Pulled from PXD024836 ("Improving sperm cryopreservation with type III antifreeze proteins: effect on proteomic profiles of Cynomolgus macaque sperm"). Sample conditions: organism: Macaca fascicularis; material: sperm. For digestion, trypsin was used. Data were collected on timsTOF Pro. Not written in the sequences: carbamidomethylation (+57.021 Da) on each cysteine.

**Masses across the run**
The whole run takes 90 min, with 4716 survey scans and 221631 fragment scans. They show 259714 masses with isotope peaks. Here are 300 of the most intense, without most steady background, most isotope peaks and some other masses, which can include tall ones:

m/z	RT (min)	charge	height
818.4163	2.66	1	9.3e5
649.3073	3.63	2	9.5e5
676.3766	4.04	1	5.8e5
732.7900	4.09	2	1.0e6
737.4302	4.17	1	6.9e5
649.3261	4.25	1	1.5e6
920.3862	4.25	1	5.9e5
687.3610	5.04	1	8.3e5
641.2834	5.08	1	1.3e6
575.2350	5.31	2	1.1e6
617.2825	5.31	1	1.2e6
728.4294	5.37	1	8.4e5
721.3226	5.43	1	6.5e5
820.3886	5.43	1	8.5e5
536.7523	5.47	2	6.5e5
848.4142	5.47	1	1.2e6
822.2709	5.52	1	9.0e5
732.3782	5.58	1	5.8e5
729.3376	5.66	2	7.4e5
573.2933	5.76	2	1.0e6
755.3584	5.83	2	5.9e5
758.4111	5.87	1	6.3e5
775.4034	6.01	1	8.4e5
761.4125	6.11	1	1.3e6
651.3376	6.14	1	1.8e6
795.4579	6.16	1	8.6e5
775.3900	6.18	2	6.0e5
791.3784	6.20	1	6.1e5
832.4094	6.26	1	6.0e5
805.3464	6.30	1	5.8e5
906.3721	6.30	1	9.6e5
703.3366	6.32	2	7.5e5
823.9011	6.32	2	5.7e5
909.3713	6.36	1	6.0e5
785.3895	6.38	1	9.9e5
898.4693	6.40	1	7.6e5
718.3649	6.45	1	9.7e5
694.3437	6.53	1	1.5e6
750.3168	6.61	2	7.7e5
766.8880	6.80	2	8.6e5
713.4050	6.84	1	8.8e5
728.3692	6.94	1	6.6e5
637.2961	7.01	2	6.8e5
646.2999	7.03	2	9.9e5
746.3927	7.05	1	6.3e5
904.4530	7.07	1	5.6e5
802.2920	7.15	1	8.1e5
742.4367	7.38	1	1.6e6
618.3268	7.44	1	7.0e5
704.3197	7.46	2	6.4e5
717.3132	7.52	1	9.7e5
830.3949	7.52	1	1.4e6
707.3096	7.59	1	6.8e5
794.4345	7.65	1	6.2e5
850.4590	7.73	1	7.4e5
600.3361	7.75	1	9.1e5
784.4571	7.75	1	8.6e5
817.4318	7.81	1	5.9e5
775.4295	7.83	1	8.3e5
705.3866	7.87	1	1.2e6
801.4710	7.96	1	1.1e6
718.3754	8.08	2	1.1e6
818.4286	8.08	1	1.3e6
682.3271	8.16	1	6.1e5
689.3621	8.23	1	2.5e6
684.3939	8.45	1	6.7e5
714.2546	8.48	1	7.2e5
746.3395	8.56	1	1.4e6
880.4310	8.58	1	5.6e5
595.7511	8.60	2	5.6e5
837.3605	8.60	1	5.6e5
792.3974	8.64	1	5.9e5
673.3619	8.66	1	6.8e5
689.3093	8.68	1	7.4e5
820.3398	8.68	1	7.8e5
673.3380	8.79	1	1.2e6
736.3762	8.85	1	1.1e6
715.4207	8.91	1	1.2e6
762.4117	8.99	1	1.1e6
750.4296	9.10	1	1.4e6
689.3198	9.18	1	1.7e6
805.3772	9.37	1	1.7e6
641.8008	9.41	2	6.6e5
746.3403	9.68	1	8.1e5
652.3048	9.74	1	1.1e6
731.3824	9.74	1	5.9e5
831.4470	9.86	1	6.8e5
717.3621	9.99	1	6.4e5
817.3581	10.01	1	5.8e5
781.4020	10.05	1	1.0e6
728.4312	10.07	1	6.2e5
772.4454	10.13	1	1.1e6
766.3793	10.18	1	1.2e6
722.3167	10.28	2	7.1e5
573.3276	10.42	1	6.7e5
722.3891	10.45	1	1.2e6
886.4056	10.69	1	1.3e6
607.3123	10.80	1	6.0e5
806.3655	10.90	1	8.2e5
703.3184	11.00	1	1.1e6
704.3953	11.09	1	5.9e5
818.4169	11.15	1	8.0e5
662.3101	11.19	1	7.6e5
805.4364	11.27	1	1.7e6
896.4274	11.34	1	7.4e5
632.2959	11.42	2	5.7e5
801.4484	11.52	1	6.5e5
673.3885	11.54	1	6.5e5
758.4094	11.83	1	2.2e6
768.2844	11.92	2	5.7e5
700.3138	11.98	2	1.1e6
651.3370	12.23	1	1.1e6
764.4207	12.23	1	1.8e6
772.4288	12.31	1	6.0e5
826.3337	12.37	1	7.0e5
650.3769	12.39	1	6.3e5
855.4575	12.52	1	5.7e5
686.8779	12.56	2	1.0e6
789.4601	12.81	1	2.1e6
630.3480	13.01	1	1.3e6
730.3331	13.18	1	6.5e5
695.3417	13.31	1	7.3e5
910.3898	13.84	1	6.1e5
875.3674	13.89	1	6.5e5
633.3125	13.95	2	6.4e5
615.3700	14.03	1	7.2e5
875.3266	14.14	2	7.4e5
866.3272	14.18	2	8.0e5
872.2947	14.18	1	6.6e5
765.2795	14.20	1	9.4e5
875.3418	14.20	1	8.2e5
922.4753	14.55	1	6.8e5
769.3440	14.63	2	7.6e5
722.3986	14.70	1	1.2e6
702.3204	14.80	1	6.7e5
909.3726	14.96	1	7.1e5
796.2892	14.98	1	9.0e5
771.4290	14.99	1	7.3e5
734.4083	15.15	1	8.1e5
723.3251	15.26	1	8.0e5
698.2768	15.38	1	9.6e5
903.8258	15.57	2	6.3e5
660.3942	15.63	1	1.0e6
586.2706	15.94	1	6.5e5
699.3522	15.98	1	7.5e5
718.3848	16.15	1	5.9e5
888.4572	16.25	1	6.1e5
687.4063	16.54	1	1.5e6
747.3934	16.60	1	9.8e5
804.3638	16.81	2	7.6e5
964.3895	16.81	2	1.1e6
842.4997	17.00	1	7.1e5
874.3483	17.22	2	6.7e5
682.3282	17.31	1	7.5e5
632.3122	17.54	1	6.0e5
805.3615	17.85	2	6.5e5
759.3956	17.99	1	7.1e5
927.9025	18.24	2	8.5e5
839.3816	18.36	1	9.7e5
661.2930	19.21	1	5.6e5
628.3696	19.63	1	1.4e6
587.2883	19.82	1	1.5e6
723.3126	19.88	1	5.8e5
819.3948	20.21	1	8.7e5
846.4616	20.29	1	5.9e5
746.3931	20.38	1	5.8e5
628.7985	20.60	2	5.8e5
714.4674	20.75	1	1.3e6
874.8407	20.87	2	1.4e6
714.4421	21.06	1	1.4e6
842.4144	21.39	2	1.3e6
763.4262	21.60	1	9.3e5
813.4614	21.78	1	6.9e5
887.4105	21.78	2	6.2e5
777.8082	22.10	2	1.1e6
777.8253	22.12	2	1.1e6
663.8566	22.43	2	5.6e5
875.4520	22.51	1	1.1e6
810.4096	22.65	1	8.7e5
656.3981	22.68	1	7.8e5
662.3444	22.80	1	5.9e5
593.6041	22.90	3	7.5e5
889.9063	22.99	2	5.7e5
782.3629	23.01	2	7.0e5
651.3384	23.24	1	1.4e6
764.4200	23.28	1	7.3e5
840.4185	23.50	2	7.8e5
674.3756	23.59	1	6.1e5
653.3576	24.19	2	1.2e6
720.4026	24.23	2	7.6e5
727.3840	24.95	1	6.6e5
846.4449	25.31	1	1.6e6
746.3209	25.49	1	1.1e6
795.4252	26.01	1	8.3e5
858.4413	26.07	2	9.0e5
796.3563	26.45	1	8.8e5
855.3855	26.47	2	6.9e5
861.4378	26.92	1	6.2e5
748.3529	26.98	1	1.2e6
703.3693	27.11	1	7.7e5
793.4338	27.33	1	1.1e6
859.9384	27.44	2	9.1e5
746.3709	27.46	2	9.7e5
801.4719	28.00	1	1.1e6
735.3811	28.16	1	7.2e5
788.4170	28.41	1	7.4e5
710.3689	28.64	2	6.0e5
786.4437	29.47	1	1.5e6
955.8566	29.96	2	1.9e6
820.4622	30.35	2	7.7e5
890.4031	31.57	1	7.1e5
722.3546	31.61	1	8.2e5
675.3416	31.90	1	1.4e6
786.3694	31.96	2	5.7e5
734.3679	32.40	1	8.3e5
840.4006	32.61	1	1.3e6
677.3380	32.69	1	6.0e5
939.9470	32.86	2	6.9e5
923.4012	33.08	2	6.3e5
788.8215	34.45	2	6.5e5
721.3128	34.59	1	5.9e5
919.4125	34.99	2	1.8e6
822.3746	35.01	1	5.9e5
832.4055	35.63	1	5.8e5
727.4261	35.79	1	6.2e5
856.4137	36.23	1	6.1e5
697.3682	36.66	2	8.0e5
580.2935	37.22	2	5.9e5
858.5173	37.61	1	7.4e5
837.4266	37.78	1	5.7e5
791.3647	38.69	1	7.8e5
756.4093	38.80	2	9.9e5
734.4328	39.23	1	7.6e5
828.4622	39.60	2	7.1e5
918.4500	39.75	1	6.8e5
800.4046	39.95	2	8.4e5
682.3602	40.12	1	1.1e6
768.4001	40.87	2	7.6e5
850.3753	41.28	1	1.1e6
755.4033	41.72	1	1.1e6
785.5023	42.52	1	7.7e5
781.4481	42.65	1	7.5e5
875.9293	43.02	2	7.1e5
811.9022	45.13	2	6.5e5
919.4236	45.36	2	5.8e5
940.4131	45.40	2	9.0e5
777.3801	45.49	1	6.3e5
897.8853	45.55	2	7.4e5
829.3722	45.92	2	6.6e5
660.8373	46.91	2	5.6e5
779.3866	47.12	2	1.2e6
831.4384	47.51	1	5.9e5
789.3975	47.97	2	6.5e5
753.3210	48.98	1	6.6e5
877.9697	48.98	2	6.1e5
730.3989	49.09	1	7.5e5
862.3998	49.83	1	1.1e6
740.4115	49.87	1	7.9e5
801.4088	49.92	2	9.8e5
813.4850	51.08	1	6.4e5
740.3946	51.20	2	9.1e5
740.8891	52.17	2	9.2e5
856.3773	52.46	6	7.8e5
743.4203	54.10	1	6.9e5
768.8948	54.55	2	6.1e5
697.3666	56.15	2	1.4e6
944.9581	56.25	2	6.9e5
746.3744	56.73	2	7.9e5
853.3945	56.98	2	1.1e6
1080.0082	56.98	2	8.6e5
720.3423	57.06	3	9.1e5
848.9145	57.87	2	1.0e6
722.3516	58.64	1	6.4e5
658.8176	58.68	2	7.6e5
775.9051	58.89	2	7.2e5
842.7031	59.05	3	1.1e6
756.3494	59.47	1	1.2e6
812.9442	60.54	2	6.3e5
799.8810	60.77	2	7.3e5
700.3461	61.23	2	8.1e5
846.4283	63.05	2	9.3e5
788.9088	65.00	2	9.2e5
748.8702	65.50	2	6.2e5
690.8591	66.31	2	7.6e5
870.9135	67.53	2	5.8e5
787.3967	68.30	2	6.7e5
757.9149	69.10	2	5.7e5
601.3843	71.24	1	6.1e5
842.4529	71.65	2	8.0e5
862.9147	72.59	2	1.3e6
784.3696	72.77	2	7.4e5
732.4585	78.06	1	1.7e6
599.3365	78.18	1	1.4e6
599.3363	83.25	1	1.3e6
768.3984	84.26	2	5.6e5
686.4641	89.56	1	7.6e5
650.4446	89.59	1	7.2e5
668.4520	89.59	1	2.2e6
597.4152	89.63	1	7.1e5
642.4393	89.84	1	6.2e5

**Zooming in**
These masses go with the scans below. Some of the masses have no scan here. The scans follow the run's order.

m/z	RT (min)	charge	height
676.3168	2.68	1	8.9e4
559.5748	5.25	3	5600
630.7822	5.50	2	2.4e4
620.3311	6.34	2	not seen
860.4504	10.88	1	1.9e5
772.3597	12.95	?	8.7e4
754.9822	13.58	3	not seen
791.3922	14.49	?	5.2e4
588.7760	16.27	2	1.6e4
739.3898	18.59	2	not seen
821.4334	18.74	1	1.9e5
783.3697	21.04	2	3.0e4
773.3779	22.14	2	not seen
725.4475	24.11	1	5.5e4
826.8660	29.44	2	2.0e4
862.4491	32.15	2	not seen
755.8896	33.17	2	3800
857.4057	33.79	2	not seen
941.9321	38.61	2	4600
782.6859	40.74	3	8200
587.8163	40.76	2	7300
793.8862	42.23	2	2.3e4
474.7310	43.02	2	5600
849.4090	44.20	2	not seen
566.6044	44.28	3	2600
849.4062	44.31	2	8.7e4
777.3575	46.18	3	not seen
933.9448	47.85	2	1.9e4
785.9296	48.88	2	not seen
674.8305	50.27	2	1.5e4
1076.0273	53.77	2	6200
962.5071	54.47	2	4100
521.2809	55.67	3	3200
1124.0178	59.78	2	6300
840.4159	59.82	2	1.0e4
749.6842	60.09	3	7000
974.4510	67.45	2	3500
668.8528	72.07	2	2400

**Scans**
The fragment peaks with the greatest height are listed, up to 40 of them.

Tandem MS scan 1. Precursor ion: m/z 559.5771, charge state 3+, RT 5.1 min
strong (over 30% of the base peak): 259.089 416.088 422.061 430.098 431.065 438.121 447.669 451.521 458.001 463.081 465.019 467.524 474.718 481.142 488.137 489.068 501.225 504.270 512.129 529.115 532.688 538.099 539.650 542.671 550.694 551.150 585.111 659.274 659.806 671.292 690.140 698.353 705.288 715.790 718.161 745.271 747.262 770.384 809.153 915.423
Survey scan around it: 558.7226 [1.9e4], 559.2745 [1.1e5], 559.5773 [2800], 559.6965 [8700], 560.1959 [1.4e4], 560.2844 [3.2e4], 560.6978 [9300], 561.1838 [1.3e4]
Putative peptide: PATGCEEYAGHGQATK
Probability correct: 55%
Explained peaks:
698.353 → y(7)
504.270 → y(5)
745.271 → b(7)
915.423 → y(9)-NH3

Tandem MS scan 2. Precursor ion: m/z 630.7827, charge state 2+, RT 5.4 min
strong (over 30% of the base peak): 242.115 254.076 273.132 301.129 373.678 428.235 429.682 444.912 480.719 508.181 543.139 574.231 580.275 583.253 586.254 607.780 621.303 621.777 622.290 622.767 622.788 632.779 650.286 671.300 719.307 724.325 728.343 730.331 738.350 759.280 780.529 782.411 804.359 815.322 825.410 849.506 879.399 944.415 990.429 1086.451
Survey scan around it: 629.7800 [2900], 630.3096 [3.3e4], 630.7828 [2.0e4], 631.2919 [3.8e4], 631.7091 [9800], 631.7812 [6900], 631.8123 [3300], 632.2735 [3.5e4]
Putative peptide: YHVDANDRDR
Probability correct: 98%
Explained peaks:
428.235 → y(3)-H2O
273.132 → a(2)
728.343 → y(6)-H2O
373.678 → y(6)(2+)
815.322 → b(7)
301.129 → b(2)
480.719 → y(8)(2+)
621.777 → precursor-H2O(2+)
1086.451 → b(9)
586.254 → b(5)

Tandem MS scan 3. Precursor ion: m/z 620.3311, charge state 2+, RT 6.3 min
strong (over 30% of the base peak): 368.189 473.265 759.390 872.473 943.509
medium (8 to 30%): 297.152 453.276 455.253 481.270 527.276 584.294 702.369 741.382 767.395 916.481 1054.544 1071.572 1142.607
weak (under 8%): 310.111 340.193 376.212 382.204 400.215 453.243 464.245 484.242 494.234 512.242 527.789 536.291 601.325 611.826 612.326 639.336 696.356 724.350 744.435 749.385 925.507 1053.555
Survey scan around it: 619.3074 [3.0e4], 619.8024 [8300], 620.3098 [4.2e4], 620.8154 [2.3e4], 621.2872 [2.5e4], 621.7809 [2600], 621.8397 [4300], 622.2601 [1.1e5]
Putative peptide: PAQAIGTQPGATK
Probability correct: 99%
Explained peaks:
759.390 → y(8)
473.265 → y(5)
368.189 → b(4)
872.473 → y(9)
943.509 → y(10)
297.152 → b(3)
481.270 → b(5)
1071.572 → y(11)
1142.607 → y(12)
702.369 → y(7)
1054.544 → y(11)-NH3
453.276 → a(5)
767.395 → b(8)
741.382 → y(8)-H2O
584.294 → y(6)-NH3
455.253 → y(5)-H2O
536.291 → y(11)(2+)
601.325 → y(6)
340.193 → a(4)
749.385 → b(8)-H2O
464.245 → b(5)-NH3
376.212 → y(4)
1053.555 → y(11)-H2O
639.336 → b(7)
925.507 → y(10)-H2O
400.215 → internal IGTQ

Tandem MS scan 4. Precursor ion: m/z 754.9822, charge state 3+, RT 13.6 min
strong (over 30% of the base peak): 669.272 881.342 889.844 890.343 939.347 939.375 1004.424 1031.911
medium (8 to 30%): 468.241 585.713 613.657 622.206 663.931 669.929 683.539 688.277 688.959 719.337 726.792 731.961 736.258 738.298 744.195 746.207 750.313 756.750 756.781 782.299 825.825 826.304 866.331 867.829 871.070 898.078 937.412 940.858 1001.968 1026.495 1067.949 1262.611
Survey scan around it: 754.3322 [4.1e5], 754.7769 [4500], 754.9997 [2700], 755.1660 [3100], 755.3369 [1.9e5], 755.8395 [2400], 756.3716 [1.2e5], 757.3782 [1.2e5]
Putative peptide: SIGQVQSYMEHHCNNSTDR
Probability correct: 90%
Explained peaks:
1031.911 → y(17)(2+)
939.375 → y(15)(2+)
669.272 → y(16)(3+)
889.844 → y(14)(2+)
688.277 → y(17)(3+)
468.241 → b(5)-NH3
866.331 → y(7)
782.299 → y(12)(2+)

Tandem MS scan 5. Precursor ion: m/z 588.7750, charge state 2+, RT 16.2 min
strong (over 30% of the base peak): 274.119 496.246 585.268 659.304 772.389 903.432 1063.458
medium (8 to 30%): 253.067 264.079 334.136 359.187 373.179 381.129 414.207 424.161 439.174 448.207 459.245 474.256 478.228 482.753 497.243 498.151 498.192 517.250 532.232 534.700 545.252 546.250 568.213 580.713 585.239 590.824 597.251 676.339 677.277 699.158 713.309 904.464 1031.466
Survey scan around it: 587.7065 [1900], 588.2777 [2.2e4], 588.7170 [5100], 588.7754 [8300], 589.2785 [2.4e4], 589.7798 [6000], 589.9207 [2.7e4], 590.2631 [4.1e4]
Putative peptide: LCMLYHPDK
Probability correct: 99%
Explained peaks:
772.389 → y(6)
903.432 → y(7)
659.304 → y(5)
1063.458 → y(8)
496.246 → y(4)
274.119 → b(2)
532.232 → y(8)(2+)
414.207 → internal LYH
359.187 → y(3)
545.252 → internal MLYH

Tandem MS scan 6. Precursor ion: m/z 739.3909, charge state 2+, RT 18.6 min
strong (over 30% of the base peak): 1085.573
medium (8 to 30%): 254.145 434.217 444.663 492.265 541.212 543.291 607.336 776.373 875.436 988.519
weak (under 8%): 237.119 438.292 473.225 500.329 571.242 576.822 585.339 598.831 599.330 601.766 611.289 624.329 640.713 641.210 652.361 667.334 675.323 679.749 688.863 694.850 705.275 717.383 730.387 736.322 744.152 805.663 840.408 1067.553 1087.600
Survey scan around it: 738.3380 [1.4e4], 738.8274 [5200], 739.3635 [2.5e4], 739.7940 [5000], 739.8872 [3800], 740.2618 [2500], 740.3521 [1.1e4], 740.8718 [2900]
Putative peptide: TYKPLVNDISEAK
Probability correct: 99%
Explained peaks:
1085.573 → y(10)
607.336 → y(11)(2+)
776.373 → y(7)
434.217 → y(4)
875.436 → y(8)
543.291 → y(10)(2+)
988.519 → y(9)
652.361 → internal PLVNDI
473.225 → b(4)-NH3
599.330 → y(11)-NH3(2+) isotope
730.387 → precursor-H2O(2+)
237.119 → a(2)
688.863 → y(12)(2+)
598.831 → y(11)-NH3(2+)
1067.553 → y(10)-H2O
585.339 → b(5)-H2O

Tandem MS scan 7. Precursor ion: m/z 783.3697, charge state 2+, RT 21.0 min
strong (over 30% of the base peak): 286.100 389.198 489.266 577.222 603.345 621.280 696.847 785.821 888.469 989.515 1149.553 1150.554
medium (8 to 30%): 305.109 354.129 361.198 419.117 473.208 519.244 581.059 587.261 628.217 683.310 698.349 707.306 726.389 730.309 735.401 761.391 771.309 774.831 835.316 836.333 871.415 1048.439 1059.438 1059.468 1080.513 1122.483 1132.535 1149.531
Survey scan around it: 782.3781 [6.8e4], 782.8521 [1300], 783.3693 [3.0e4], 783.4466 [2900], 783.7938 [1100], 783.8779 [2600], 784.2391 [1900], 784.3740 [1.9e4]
Putative peptide: SSELCTGTQLQDVK
Probability correct: 90%
Explained peaks:
989.515 → y(9)
286.100 → b(3)-H2O
489.266 → y(4)
888.469 → y(8)
1150.554 → y(10) isotope
577.222 → b(5)
1149.553 → y(10)
361.198 → y(3)
1132.535 → y(10)-NH3
1059.468 → b(10)-H2O
836.333 → b(8)

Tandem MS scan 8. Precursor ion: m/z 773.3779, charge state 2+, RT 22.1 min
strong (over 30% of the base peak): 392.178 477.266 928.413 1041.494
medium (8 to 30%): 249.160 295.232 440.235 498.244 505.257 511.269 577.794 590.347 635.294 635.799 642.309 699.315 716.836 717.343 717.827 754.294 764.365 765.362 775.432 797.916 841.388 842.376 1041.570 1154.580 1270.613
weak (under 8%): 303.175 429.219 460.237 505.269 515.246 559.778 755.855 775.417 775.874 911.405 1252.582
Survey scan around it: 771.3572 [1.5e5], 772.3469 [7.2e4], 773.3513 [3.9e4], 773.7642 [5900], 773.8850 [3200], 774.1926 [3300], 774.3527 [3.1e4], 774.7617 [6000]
Putative peptide: IYDILSSENAHQR
Probability correct: 99%
Explained peaks:
928.413 → y(8)
1041.494 → y(9)
392.178 → b(3)
477.266 → a(4)
577.794 → y(10)(2+)
841.388 → y(7)
505.257 → b(4)
1154.580 → y(10)
511.269 → y(4)
440.235 → y(3)
249.160 → a(2)
716.836 → y(12)(2+)
303.175 → y(2)
1252.582 → y(11)-NH3

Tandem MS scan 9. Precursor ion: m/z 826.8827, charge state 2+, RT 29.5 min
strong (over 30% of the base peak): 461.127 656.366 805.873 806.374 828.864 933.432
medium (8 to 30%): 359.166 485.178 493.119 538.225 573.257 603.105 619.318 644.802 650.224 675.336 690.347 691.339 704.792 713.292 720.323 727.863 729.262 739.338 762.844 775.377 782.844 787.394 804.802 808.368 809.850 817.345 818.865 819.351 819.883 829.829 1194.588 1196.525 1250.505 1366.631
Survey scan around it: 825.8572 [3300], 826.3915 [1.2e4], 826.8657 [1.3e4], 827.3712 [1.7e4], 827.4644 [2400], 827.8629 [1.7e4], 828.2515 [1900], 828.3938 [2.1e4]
Putative peptide: ASQK[+43.0058]DFENAMNQVK
Probability correct: 40%
Explained peaks:
933.432 → y(8)
619.318 → y(5)
739.338 → y(12)-NH3(2+)
690.347 → y(6)
1366.631 → y(11)
720.323 → b(6)
573.257 → b(5)
782.844 → y(13)-NH3(2+)

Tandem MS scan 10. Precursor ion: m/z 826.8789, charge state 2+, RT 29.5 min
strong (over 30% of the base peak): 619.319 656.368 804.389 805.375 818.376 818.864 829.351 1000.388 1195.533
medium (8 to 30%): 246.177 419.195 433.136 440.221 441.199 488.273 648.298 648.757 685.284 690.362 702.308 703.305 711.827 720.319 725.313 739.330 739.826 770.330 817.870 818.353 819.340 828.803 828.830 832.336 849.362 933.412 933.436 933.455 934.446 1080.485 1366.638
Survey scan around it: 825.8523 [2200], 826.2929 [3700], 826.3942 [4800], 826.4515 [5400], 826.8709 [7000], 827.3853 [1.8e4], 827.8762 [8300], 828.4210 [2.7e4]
Putative peptide: ASQK[+43.0058]DFENAMNQVK
Probability correct: 90%
Explained peaks:
619.319 → y(5)
818.376 → precursor-NH3(2+)
804.389 → y(7)
1195.533 → y(10)
488.273 → y(4)
739.826 → y(12)-NH3(2+) isotope
690.362 → y(6)
739.330 → y(12)-NH3(2+)
1080.485 → y(9)
849.362 → b(7)
441.199 → b(4)-NH3
832.336 → b(7)-NH3
720.319 → b(6)
703.305 → b(6)-NH3
817.870 → precursor-H2O(2+)
1366.638 → y(11)
702.308 → b(6)-H2O
440.221 → b(4)-H2O
246.177 → y(2)
933.455 → y(8)

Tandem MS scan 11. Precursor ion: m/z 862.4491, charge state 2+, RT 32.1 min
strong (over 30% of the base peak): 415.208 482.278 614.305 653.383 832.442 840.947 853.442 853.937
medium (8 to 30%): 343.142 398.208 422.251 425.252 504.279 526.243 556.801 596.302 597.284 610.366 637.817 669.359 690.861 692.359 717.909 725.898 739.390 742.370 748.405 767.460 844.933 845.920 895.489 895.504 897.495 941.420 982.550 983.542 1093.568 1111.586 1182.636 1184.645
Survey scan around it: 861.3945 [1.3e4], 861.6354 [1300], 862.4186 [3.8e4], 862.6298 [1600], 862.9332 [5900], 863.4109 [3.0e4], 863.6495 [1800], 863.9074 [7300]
Putative peptide: ETLAQAQSELK[+43.0058]GLHR
Probability correct: 40%
Explained peaks:
853.937 → precursor-NH3(2+)
853.442 → precursor-H2O(2+)
482.278 → y(4)
614.305 → b(6)
653.383 → y(5)
415.208 → b(4)
742.370 → b(7)
941.420 → b(9)-NH3
1093.568 → y(9)-NH3
596.302 → b(6)-H2O
982.550 → y(8)
597.284 → b(6)-NH3
895.504 → y(7)
425.252 → y(3)
526.243 → b(5)-NH3
690.861 → y(12)(2+)

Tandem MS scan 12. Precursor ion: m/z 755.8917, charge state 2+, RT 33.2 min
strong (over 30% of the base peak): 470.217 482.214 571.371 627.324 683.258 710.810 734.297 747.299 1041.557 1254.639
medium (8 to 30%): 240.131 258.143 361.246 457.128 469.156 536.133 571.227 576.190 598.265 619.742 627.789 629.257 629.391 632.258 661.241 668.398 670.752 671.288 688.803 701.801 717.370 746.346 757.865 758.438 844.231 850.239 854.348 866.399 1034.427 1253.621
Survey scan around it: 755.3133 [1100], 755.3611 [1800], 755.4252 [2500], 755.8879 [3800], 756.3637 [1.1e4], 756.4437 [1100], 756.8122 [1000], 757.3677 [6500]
Putative peptide: KEPDPWELQLQK
Probability correct: 90%
Explained peaks:
627.324 → y(10)(2+)
1041.557 → y(8)
470.217 → b(4)
629.391 → y(5)
758.438 → y(6)
240.131 → b(2)-H2O
1253.621 → y(10)
258.143 → b(2)

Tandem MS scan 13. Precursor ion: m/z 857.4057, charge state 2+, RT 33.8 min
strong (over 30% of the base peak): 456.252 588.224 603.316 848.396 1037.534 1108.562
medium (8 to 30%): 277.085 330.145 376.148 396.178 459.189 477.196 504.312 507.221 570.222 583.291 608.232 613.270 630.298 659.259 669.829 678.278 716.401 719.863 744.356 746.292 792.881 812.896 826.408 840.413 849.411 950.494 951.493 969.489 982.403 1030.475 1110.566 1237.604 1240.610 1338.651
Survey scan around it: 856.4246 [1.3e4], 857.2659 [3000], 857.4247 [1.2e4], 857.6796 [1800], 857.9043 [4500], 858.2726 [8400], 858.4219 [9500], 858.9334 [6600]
Putative peptide: EM[+15.9949]VTEASAYLFHATK
Probability correct: 99%
Explained peaks:
848.396 → precursor-H2O(2+)
1037.534 → y(9)
1108.562 → y(10)
456.252 → y(4)
603.316 → y(5)
588.224 → b(5)-H2O
1338.651 → y(12)
1237.604 → y(11)
376.148 → b(3)
716.401 → y(6)
792.881 → y(14)(2+)
659.259 → b(6)-H2O
746.292 → b(7)-H2O
277.085 → b(2)
477.196 → b(4)
459.189 → b(4)-H2O
669.829 → y(12)(2+)
613.270 → b(6)-CH4SO
951.493 → y(8) isotope
950.494 → y(8)

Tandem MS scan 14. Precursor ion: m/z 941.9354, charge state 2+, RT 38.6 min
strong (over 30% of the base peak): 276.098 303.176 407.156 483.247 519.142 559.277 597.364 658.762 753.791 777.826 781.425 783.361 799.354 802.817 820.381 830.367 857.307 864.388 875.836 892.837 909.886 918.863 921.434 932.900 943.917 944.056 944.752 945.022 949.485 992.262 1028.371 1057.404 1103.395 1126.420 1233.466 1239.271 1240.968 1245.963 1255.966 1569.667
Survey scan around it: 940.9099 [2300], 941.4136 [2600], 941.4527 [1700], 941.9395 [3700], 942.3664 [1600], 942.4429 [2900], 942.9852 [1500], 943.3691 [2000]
Putative peptide: IATSLDGFDVASM[+15.9949]QQQR
Probability correct: 60%
Explained peaks:
864.388 → y(7)
799.354 → y(14)(2+)
303.176 → y(2)

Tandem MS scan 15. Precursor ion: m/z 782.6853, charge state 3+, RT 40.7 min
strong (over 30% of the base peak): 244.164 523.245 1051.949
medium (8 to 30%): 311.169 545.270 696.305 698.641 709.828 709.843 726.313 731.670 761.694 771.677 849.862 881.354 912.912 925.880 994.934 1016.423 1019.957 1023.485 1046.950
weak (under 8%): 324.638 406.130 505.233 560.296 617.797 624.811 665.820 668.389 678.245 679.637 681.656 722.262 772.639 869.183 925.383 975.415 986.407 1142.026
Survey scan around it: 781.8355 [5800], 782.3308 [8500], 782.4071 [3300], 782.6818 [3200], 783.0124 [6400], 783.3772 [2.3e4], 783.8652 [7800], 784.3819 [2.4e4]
Putative peptide: PGVGPDGDFSSPGSGHYM[+15.9949]LLDPK
Probability correct: 90%
Explained peaks:
1051.949 → b(21)(2+)
244.164 → y(2)
523.245 → b(6)
1046.950 → y(20)(2+)
726.313 → b(16)(2+)
311.169 → b(4)
1016.423 → b(11)
545.270 → y(9)(2+)
881.354 → b(18)(2+)
668.389 → y(6)-CH4SO
665.820 → y(12)(2+)
505.233 → b(6)-H2O

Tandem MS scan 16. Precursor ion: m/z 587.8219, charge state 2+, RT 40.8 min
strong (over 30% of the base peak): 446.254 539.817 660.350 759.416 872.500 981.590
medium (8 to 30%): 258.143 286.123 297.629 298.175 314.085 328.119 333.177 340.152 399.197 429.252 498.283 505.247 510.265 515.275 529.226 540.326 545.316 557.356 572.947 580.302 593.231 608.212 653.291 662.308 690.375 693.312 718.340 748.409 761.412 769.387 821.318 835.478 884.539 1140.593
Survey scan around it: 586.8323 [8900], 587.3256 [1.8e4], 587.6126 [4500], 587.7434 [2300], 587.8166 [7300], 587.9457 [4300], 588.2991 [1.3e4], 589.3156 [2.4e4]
Putative peptide: MK[+43.0058]IVDVIGEK
Probability correct: 90%
Explained peaks:
872.500 → y(8)
759.416 → y(7)
660.350 → y(6)
446.254 → y(4)
333.177 → y(3)
258.143 → y(2)-H2O

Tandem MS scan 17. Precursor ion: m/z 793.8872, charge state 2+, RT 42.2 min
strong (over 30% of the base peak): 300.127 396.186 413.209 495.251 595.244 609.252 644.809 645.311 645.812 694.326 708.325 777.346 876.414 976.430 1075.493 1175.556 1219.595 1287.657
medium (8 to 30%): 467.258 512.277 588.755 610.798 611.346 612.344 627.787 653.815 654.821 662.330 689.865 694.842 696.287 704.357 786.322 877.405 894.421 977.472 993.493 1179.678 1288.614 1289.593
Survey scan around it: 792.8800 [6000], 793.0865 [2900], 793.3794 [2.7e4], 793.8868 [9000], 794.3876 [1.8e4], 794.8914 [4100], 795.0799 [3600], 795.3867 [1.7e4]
Putative peptide: NGQLVVDNHEISVY
Probability correct: 99%
Explained peaks:
413.209 → b(4)
645.812 → b(12)-NH3(2+) isotope
300.127 → b(3)
1075.493 → y(9)
645.311 → b(12)-NH3(2+)
976.430 → y(8)
1287.657 → y(11)
396.186 → b(4)-NH3
495.251 → b(5)-NH3
644.809 → b(12)-H2O(2+)
1219.595 → b(11)
512.277 → b(5)
1288.614 → b(12)-H2O
694.842 → b(13)-NH3(2+)
977.472 → b(9)
611.346 → b(6)
653.815 → b(12)(2+)
1289.593 → b(12)-NH3

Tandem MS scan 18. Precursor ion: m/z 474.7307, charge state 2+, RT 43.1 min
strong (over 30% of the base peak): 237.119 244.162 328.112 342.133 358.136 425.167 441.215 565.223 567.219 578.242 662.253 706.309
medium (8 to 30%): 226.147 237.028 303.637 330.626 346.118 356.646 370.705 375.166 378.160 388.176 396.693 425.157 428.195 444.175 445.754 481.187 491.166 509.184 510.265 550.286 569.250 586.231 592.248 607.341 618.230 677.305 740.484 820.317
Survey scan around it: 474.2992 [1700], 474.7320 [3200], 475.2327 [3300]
Putative peptide: no peptide assigned

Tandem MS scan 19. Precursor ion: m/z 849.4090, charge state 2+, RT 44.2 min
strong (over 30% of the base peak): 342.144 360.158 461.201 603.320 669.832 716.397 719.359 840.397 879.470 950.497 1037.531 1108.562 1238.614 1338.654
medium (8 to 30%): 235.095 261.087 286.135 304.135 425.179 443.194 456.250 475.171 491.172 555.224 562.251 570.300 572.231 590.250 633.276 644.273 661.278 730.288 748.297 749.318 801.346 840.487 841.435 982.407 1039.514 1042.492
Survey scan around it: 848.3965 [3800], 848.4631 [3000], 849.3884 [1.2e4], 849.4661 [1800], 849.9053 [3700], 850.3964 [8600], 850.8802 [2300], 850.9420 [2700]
Relative to scan 13, the neutral mass is about 15.99 Da lighter. Recurring here: scan 13's y(4), y(5), y(6), y(8), y(9), y(10), y(12) and y(12)(2+). Shifted by that mass: scan 13's b(2) to 261.087, b(3) to 360.158, b(4) to 461.201.
Putative peptide: EMVTEASAYLFHATK
Probability correct: 99%
Explained peaks:
1037.531 → y(9)
950.497 → y(8)
1338.654 → y(12)
1108.562 → y(10)
840.397 → precursor-H2O(2+)
669.832 → y(12)(2+)
879.470 → y(7)
360.158 → b(3)
719.359 → y(13)(2+)
716.397 → y(6)
342.144 → b(3)-H2O
603.320 → y(5)
461.201 → b(4)
261.087 → b(2)
572.231 → b(5)-H2O
443.194 → b(4)-H2O
456.250 → y(4)
982.407 → b(9)
590.250 → b(5)
730.288 → b(7)-H2O
562.251 → a(5)
748.297 → b(7)
661.278 → b(6)
801.346 → b(8)-H2O

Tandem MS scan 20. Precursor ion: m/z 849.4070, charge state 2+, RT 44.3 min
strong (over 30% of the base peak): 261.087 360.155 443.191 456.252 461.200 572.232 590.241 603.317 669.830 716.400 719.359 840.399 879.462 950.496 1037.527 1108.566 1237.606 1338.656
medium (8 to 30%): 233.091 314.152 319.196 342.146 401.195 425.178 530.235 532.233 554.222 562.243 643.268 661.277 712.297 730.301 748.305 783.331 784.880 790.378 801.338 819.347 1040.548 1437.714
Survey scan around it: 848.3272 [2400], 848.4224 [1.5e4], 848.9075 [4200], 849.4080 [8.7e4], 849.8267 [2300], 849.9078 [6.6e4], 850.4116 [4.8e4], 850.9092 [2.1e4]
The same precursor as scan 19 and at about the same time. The peaks in common include that scan's y(6), y(7), y(8), y(9), y(10), y(12), y(12)(2+) and y(13)(2+).
Putative peptide: EMVTEASAYLFHATK
Probability correct: 99%
Explained peaks:
1037.527 → y(9)
840.399 → precursor-H2O(2+)
1108.566 → y(10)
879.462 → y(7)
950.496 → y(8)
603.317 → y(5)
719.359 → y(13)(2+)
1237.606 → y(11)
443.191 → b(4)-H2O
1338.656 → y(12)
716.400 → y(6)
590.241 → b(5)
360.155 → b(3)
572.232 → b(5)-H2O
669.830 → y(12)(2+)
261.087 → b(2)
456.252 → y(4)
461.200 → b(4)
342.146 → b(3)-H2O
643.268 → b(6)-H2O
661.277 → b(6)
233.091 → a(2)
801.338 → b(8)-H2O
819.347 → b(8)
748.305 → b(7)
319.196 → y(3)
1437.714 → y(13)
730.301 → b(7)-H2O
784.880 → y(14)(2+)
562.243 → a(5)
401.195 → internal VTEA

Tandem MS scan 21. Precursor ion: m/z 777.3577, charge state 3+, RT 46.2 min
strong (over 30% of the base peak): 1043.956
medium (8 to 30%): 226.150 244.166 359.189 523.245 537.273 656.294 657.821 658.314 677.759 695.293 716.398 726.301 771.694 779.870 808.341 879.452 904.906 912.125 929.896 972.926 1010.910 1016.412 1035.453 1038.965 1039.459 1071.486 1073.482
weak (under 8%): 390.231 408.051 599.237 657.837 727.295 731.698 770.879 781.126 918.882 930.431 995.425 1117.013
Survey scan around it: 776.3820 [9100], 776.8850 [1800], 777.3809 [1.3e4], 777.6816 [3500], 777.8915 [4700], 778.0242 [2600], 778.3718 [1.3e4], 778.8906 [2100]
Compared with scan 15, the neutral mass is about 15.98 Da lighter. Shared peaks include that scan's b(6), b(11), b(16)(2+) and y(2). Moved by the same mass, divided by the ion's charge: that scan's b(21)(2+) to 1043.956, y(9)(2+) to 537.273, y(12)(2+) to 657.837, y(20)(2+) to 1038.965.
Putative peptide: PGVGPDGDFSSPGSGHYMLLDPK
Probability correct: 99%
Explained peaks:
1043.956 → b(21)(2+)
695.293 → b(8)
879.452 → y(7)
244.166 → y(2)
523.245 → b(6)
771.694 → precursor-NH3(3+)
1039.459 → y(20)(2+) isotope
359.189 → y(3)
726.301 → b(16)(2+)
929.896 → b(19)(2+)
716.398 → y(6)
226.150 → a(3)
537.273 → y(9)(2+)
1016.412 → b(11)
1038.965 → y(20)(2+)
657.837 → y(12)(2+)
1117.013 → y(22)(2+)

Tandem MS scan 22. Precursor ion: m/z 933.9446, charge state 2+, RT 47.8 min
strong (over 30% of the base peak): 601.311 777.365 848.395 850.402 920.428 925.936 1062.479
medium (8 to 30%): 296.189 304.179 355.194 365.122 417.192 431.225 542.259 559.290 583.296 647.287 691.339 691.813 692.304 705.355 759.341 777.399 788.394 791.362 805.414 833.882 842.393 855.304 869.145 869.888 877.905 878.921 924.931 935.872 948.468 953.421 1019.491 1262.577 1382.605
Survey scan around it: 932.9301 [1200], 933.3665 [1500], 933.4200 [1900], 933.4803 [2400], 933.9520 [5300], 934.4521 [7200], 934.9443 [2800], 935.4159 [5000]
Putative peptide: IATSLDGFDVASMQQQR
Probability correct: 90%
Explained peaks:
848.395 → y(7)
1062.479 → y(9)
777.365 → y(6)
920.428 → b(9)
601.311 → b(6)
1019.491 → b(10)
791.362 → y(14)(2+)
431.225 → y(3)
559.290 → y(4)
924.931 → precursor-H2O(2+)
805.414 → b(8)
417.192 → internal TSLD
355.194 → b(4)-H2O
583.296 → b(6)-H2O
542.259 → y(4)-NH3
759.341 → y(6)-H2O

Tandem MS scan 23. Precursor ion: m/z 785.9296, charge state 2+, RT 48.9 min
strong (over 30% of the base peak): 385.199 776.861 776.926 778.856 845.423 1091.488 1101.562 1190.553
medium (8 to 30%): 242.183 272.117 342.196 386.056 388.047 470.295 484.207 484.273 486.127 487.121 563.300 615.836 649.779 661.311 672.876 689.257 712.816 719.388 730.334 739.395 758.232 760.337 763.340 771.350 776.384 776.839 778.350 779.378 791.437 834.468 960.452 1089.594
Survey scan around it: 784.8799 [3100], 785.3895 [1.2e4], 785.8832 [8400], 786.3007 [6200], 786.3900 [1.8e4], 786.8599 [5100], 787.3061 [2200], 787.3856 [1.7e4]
Putative peptide: EVIKPGDLGVDLTSK
Probability correct: 80%
Explained peaks:
1101.562 → y(11)
776.926 → precursor-H2O(2+)
719.388 → y(7)
739.395 → b(7)
470.295 → b(4)
834.468 → b(8)-H2O
342.196 → b(3)
563.300 → y(5)

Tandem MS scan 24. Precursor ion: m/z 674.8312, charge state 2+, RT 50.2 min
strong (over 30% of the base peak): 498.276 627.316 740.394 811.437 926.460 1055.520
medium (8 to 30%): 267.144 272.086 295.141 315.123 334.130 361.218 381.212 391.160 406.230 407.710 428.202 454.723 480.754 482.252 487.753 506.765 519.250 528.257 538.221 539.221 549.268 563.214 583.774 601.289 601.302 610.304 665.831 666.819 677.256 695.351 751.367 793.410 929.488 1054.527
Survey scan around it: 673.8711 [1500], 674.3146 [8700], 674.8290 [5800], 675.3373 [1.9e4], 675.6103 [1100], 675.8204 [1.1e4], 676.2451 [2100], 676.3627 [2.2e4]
Putative peptide: FFQDAIEHVSR
Probability correct: 99%
Explained peaks:
627.316 → y(5)
926.460 → y(8)
811.437 → y(7)
740.394 → y(6)
498.276 → y(4)
519.250 → y(9)-NH3(2+)
601.302 → y(10)(2+)
267.144 → a(2)
1054.527 → y(9)
610.304 → y(5)-NH3
295.141 → b(2)
665.831 → precursor-H2O(2+)
391.160 → internal FQD
454.723 → y(8)-H2O(2+)
538.221 → b(4)
406.230 → y(7)(2+)
361.218 → y(3)

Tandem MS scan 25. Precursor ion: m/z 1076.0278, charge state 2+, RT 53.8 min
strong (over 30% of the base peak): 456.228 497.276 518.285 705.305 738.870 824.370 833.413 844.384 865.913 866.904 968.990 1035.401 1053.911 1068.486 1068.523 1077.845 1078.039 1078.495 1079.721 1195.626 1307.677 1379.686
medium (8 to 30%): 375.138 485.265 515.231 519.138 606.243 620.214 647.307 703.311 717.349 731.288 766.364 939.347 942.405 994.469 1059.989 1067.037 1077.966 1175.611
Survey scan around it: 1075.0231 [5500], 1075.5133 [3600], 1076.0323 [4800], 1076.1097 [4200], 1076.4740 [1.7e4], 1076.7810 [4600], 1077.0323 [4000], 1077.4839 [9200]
Putative peptide: VDCQDLLNPNLLAGIHCAK
Probability correct: 50%
Explained peaks:
1307.677 → y(12)
844.384 → b(7)
968.990 → y(17)(2+)
731.288 → b(6)
1067.037 → precursor-H2O(2+)
375.138 → b(3)
515.231 → y(4)
994.469 → b(18)-NH3(2+)

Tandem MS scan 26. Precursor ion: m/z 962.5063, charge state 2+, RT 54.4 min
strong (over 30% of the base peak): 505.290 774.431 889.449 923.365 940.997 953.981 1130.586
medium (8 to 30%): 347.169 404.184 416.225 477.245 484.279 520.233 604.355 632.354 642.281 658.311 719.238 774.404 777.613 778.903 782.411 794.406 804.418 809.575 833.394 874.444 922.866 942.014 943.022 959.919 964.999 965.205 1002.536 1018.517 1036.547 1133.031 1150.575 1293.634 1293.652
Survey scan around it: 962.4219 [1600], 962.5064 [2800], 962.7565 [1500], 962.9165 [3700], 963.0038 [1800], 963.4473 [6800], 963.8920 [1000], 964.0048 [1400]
Putative peptide: FGIAAK[+43.0058]YQLDPTASISAK
Probability correct: 35%
Explained peaks:
774.431 → y(8)
889.449 → y(9)
953.981 → precursor-NH3(2+)
505.290 → y(5)
1130.586 → y(11)
1150.575 → b(10)
1002.536 → y(10)
794.406 → b(7)
1018.517 → b(9)-NH3
520.233 → internal YQLD
1293.652 → y(12)

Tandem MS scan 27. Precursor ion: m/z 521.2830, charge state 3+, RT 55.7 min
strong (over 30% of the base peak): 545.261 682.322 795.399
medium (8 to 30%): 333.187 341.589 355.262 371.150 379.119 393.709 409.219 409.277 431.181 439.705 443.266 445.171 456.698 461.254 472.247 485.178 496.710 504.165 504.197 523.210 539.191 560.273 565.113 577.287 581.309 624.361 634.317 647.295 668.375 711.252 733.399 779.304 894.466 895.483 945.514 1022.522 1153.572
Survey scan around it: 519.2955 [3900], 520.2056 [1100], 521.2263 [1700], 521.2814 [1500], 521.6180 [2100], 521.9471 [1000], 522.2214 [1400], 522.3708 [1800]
Putative peptide: PVVIMQVIHPDGTR
Probability correct: 99%
Explained peaks:
545.261 → y(5)
795.399 → y(7)
682.322 → y(6)
333.187 → y(3)
894.466 → y(8)
577.287 → y(10)(2+)
1022.522 → y(9)
371.150 → internal PDGT
1153.572 → y(10)
431.181 → y(4)-NH3
443.266 → internal VVIM
668.375 → b(6)
409.277 → b(4)

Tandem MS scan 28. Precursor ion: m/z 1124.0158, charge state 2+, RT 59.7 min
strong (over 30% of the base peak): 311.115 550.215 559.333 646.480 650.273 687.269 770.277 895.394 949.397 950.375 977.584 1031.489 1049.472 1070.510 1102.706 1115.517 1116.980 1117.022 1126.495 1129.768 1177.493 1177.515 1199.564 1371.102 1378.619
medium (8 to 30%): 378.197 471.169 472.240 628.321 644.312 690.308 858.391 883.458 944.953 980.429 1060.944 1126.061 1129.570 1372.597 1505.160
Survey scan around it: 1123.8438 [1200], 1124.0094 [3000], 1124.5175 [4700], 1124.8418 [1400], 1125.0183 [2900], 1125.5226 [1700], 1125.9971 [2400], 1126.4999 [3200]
Putative peptide: WGDAGAEYVVESTGVFTTTEK
Probability correct: 90%
Explained peaks:
1115.517 → precursor-NH3(2+)
949.397 → b(9)
1199.564 → y(11)
687.269 → b(7)
1177.515 → b(11)
944.953 → y(18)(2+)

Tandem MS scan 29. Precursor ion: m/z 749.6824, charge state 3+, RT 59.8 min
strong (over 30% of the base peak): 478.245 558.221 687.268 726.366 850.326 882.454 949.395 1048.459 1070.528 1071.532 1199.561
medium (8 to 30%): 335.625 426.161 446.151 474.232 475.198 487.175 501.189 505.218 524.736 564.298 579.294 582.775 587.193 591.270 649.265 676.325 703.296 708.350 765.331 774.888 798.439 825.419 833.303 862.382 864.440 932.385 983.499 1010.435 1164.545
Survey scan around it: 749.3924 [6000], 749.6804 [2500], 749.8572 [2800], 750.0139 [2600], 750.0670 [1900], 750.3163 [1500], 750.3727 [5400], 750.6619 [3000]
Same neutral mass as scan 28, at another charge and at about the same time. Recurring here: scan 28's b(7), b(9) and y(11).
Putative peptide: WGDAGAEYVVESTGVFTTTEK
Probability correct: 99%
Explained peaks:
850.326 → b(8)
949.395 → b(9)
882.454 → y(8)
726.366 → y(6)
1199.561 → y(11)
687.268 → b(7)
478.245 → y(4)
1048.459 → b(10)
558.221 → b(6)
1070.528 → y(10)
708.350 → y(6)-H2O
983.499 → y(9)
579.294 → y(5)
591.270 → y(11)-H2O(2+)
825.419 → y(7)
864.440 → y(8)-H2O

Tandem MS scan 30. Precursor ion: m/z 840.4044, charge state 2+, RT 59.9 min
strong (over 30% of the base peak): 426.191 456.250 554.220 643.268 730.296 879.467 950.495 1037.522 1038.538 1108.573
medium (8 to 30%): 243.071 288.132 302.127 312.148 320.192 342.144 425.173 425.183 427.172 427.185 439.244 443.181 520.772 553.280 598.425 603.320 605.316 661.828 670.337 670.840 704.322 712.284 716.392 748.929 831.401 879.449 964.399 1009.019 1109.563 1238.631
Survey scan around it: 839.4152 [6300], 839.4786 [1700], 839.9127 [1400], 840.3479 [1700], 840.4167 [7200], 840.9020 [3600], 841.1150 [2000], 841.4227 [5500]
Against scan 20, the neutral mass is about 18.01 Da lighter. Shared peaks include scan 20's y(4), y(5), y(6), y(7), y(8), y(9) and y(10). Moved by the same mass: scan 20's b(3) to 342.144, b(6) to 643.268, b(7) to 730.296.
Putative peptide: [-18.0106]-EMVTEASAYLFHATK
Probability correct: 70%
Explained peaks:
1108.573 → y(10)
1037.522 → y(9)
643.268 → b(6)
554.220 → b(5)-H2O
456.250 → y(4)
950.495 → y(8)
879.467 → y(7)
730.296 → b(7)
603.320 → y(5)
342.144 → b(3)
716.392 → y(6)
712.284 → b(7)-H2O
964.399 → b(9)
831.401 → precursor-H2O(2+)
425.183 → b(4)-H2O

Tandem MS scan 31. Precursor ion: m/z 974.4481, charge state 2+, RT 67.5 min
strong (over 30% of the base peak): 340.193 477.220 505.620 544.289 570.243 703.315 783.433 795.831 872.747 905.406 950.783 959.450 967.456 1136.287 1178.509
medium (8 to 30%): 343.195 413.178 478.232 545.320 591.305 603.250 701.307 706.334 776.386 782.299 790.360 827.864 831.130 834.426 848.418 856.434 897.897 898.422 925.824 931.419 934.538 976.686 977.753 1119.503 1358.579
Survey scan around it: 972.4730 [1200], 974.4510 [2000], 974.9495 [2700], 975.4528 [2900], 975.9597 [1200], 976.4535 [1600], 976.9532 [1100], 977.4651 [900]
Putative peptide: FPIWPEWSEADINSEK
Probability correct: 60%
Other contenders: FPLWPEWSEADINSEK (30%)
The sequence fits with Ile and with Leu.
Explained peaks, taking the likeliest candidate:
544.289 → b(4)
905.406 → y(8)
1178.509 → y(10)
795.831 → y(13)(2+)
340.193 → b(3)-H2O
477.220 → y(4)
1358.579 → b(11)

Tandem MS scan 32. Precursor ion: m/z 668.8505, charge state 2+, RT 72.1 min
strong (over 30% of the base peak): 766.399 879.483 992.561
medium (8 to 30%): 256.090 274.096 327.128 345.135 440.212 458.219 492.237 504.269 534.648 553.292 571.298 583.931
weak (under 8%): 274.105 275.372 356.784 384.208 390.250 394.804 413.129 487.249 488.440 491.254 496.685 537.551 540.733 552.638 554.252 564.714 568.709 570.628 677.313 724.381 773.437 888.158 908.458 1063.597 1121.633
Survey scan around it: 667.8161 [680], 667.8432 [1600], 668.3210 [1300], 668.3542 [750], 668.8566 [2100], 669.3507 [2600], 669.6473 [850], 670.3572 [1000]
Putative peptide: DQTLLQAEPPKP
Probability correct: 75%
Explained peaks:
766.399 → y(7)
879.483 → y(8)
992.561 → y(9)
440.212 → b(4)-H2O
345.135 → b(3)
458.219 → b(4)
327.128 → b(3)-H2O
571.298 → b(5)
553.292 → b(5)-H2O

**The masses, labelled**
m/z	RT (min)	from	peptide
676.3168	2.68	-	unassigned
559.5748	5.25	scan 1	PATGCEEYAGHGQATK (uncertain)
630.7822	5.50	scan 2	YHVDANDRDR
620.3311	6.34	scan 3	PAQAIGTQPGATK
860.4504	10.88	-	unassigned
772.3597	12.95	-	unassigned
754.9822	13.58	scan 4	SIGQVQSYMEHHCNNSTDR
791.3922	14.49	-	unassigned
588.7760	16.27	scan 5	LCMLYHPDK
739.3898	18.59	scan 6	TYKPLVNDISEAK
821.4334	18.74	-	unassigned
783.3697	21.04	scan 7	SSELCTGTQLQDVK
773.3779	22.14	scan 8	IYDILSSENAHQR
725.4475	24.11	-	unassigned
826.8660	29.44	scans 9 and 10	ASQK[+43.0058]DFENAMNQVK
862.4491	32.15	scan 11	ETLAQAQSELK[+43.0058]GLHR (only a guess)
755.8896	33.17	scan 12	KEPDPWELQLQK
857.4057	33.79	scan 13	EM[+15.9949]VTEASAYLFHATK
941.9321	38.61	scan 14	IATSLDGFDVASM[+15.9949]QQQR (uncertain)
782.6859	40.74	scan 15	PGVGPDGDFSSPGSGHYM[+15.9949]LLDPK
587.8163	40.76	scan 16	MK[+43.0058]IVDVIGEK
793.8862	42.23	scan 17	NGQLVVDNHEISVY
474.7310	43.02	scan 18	unassigned
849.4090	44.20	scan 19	EMVTEASAYLFHATK
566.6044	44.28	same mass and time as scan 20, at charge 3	EMVTEASAYLFHATK
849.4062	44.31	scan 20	EMVTEASAYLFHATK
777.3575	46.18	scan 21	PGVGPDGDFSSPGSGHYMLLDPK
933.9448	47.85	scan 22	IATSLDGFDVASMQQQR
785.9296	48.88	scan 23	EVIKPGDLGVDLTSK (uncertain)
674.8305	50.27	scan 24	FFQDAIEHVSR
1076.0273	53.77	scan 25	VDCQDLLNPNLLAGIHCAK (uncertain)
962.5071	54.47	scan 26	FGIAAK[+43.0058]YQLDPTASISAK (only a guess)
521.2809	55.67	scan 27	PVVIMQVIHPDGTR
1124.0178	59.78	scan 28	WGDAGAEYVVESTGVFTTTEK
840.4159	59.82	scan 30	[-18.0106]-EMVTEASAYLFHATK (uncertain)
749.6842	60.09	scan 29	WGDAGAEYVVESTGVFTTTEK
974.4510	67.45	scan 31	FPIWPEWSEADINSEK (I or L uncertain)
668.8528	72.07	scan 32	DQTLLQAEPPKP (uncertain)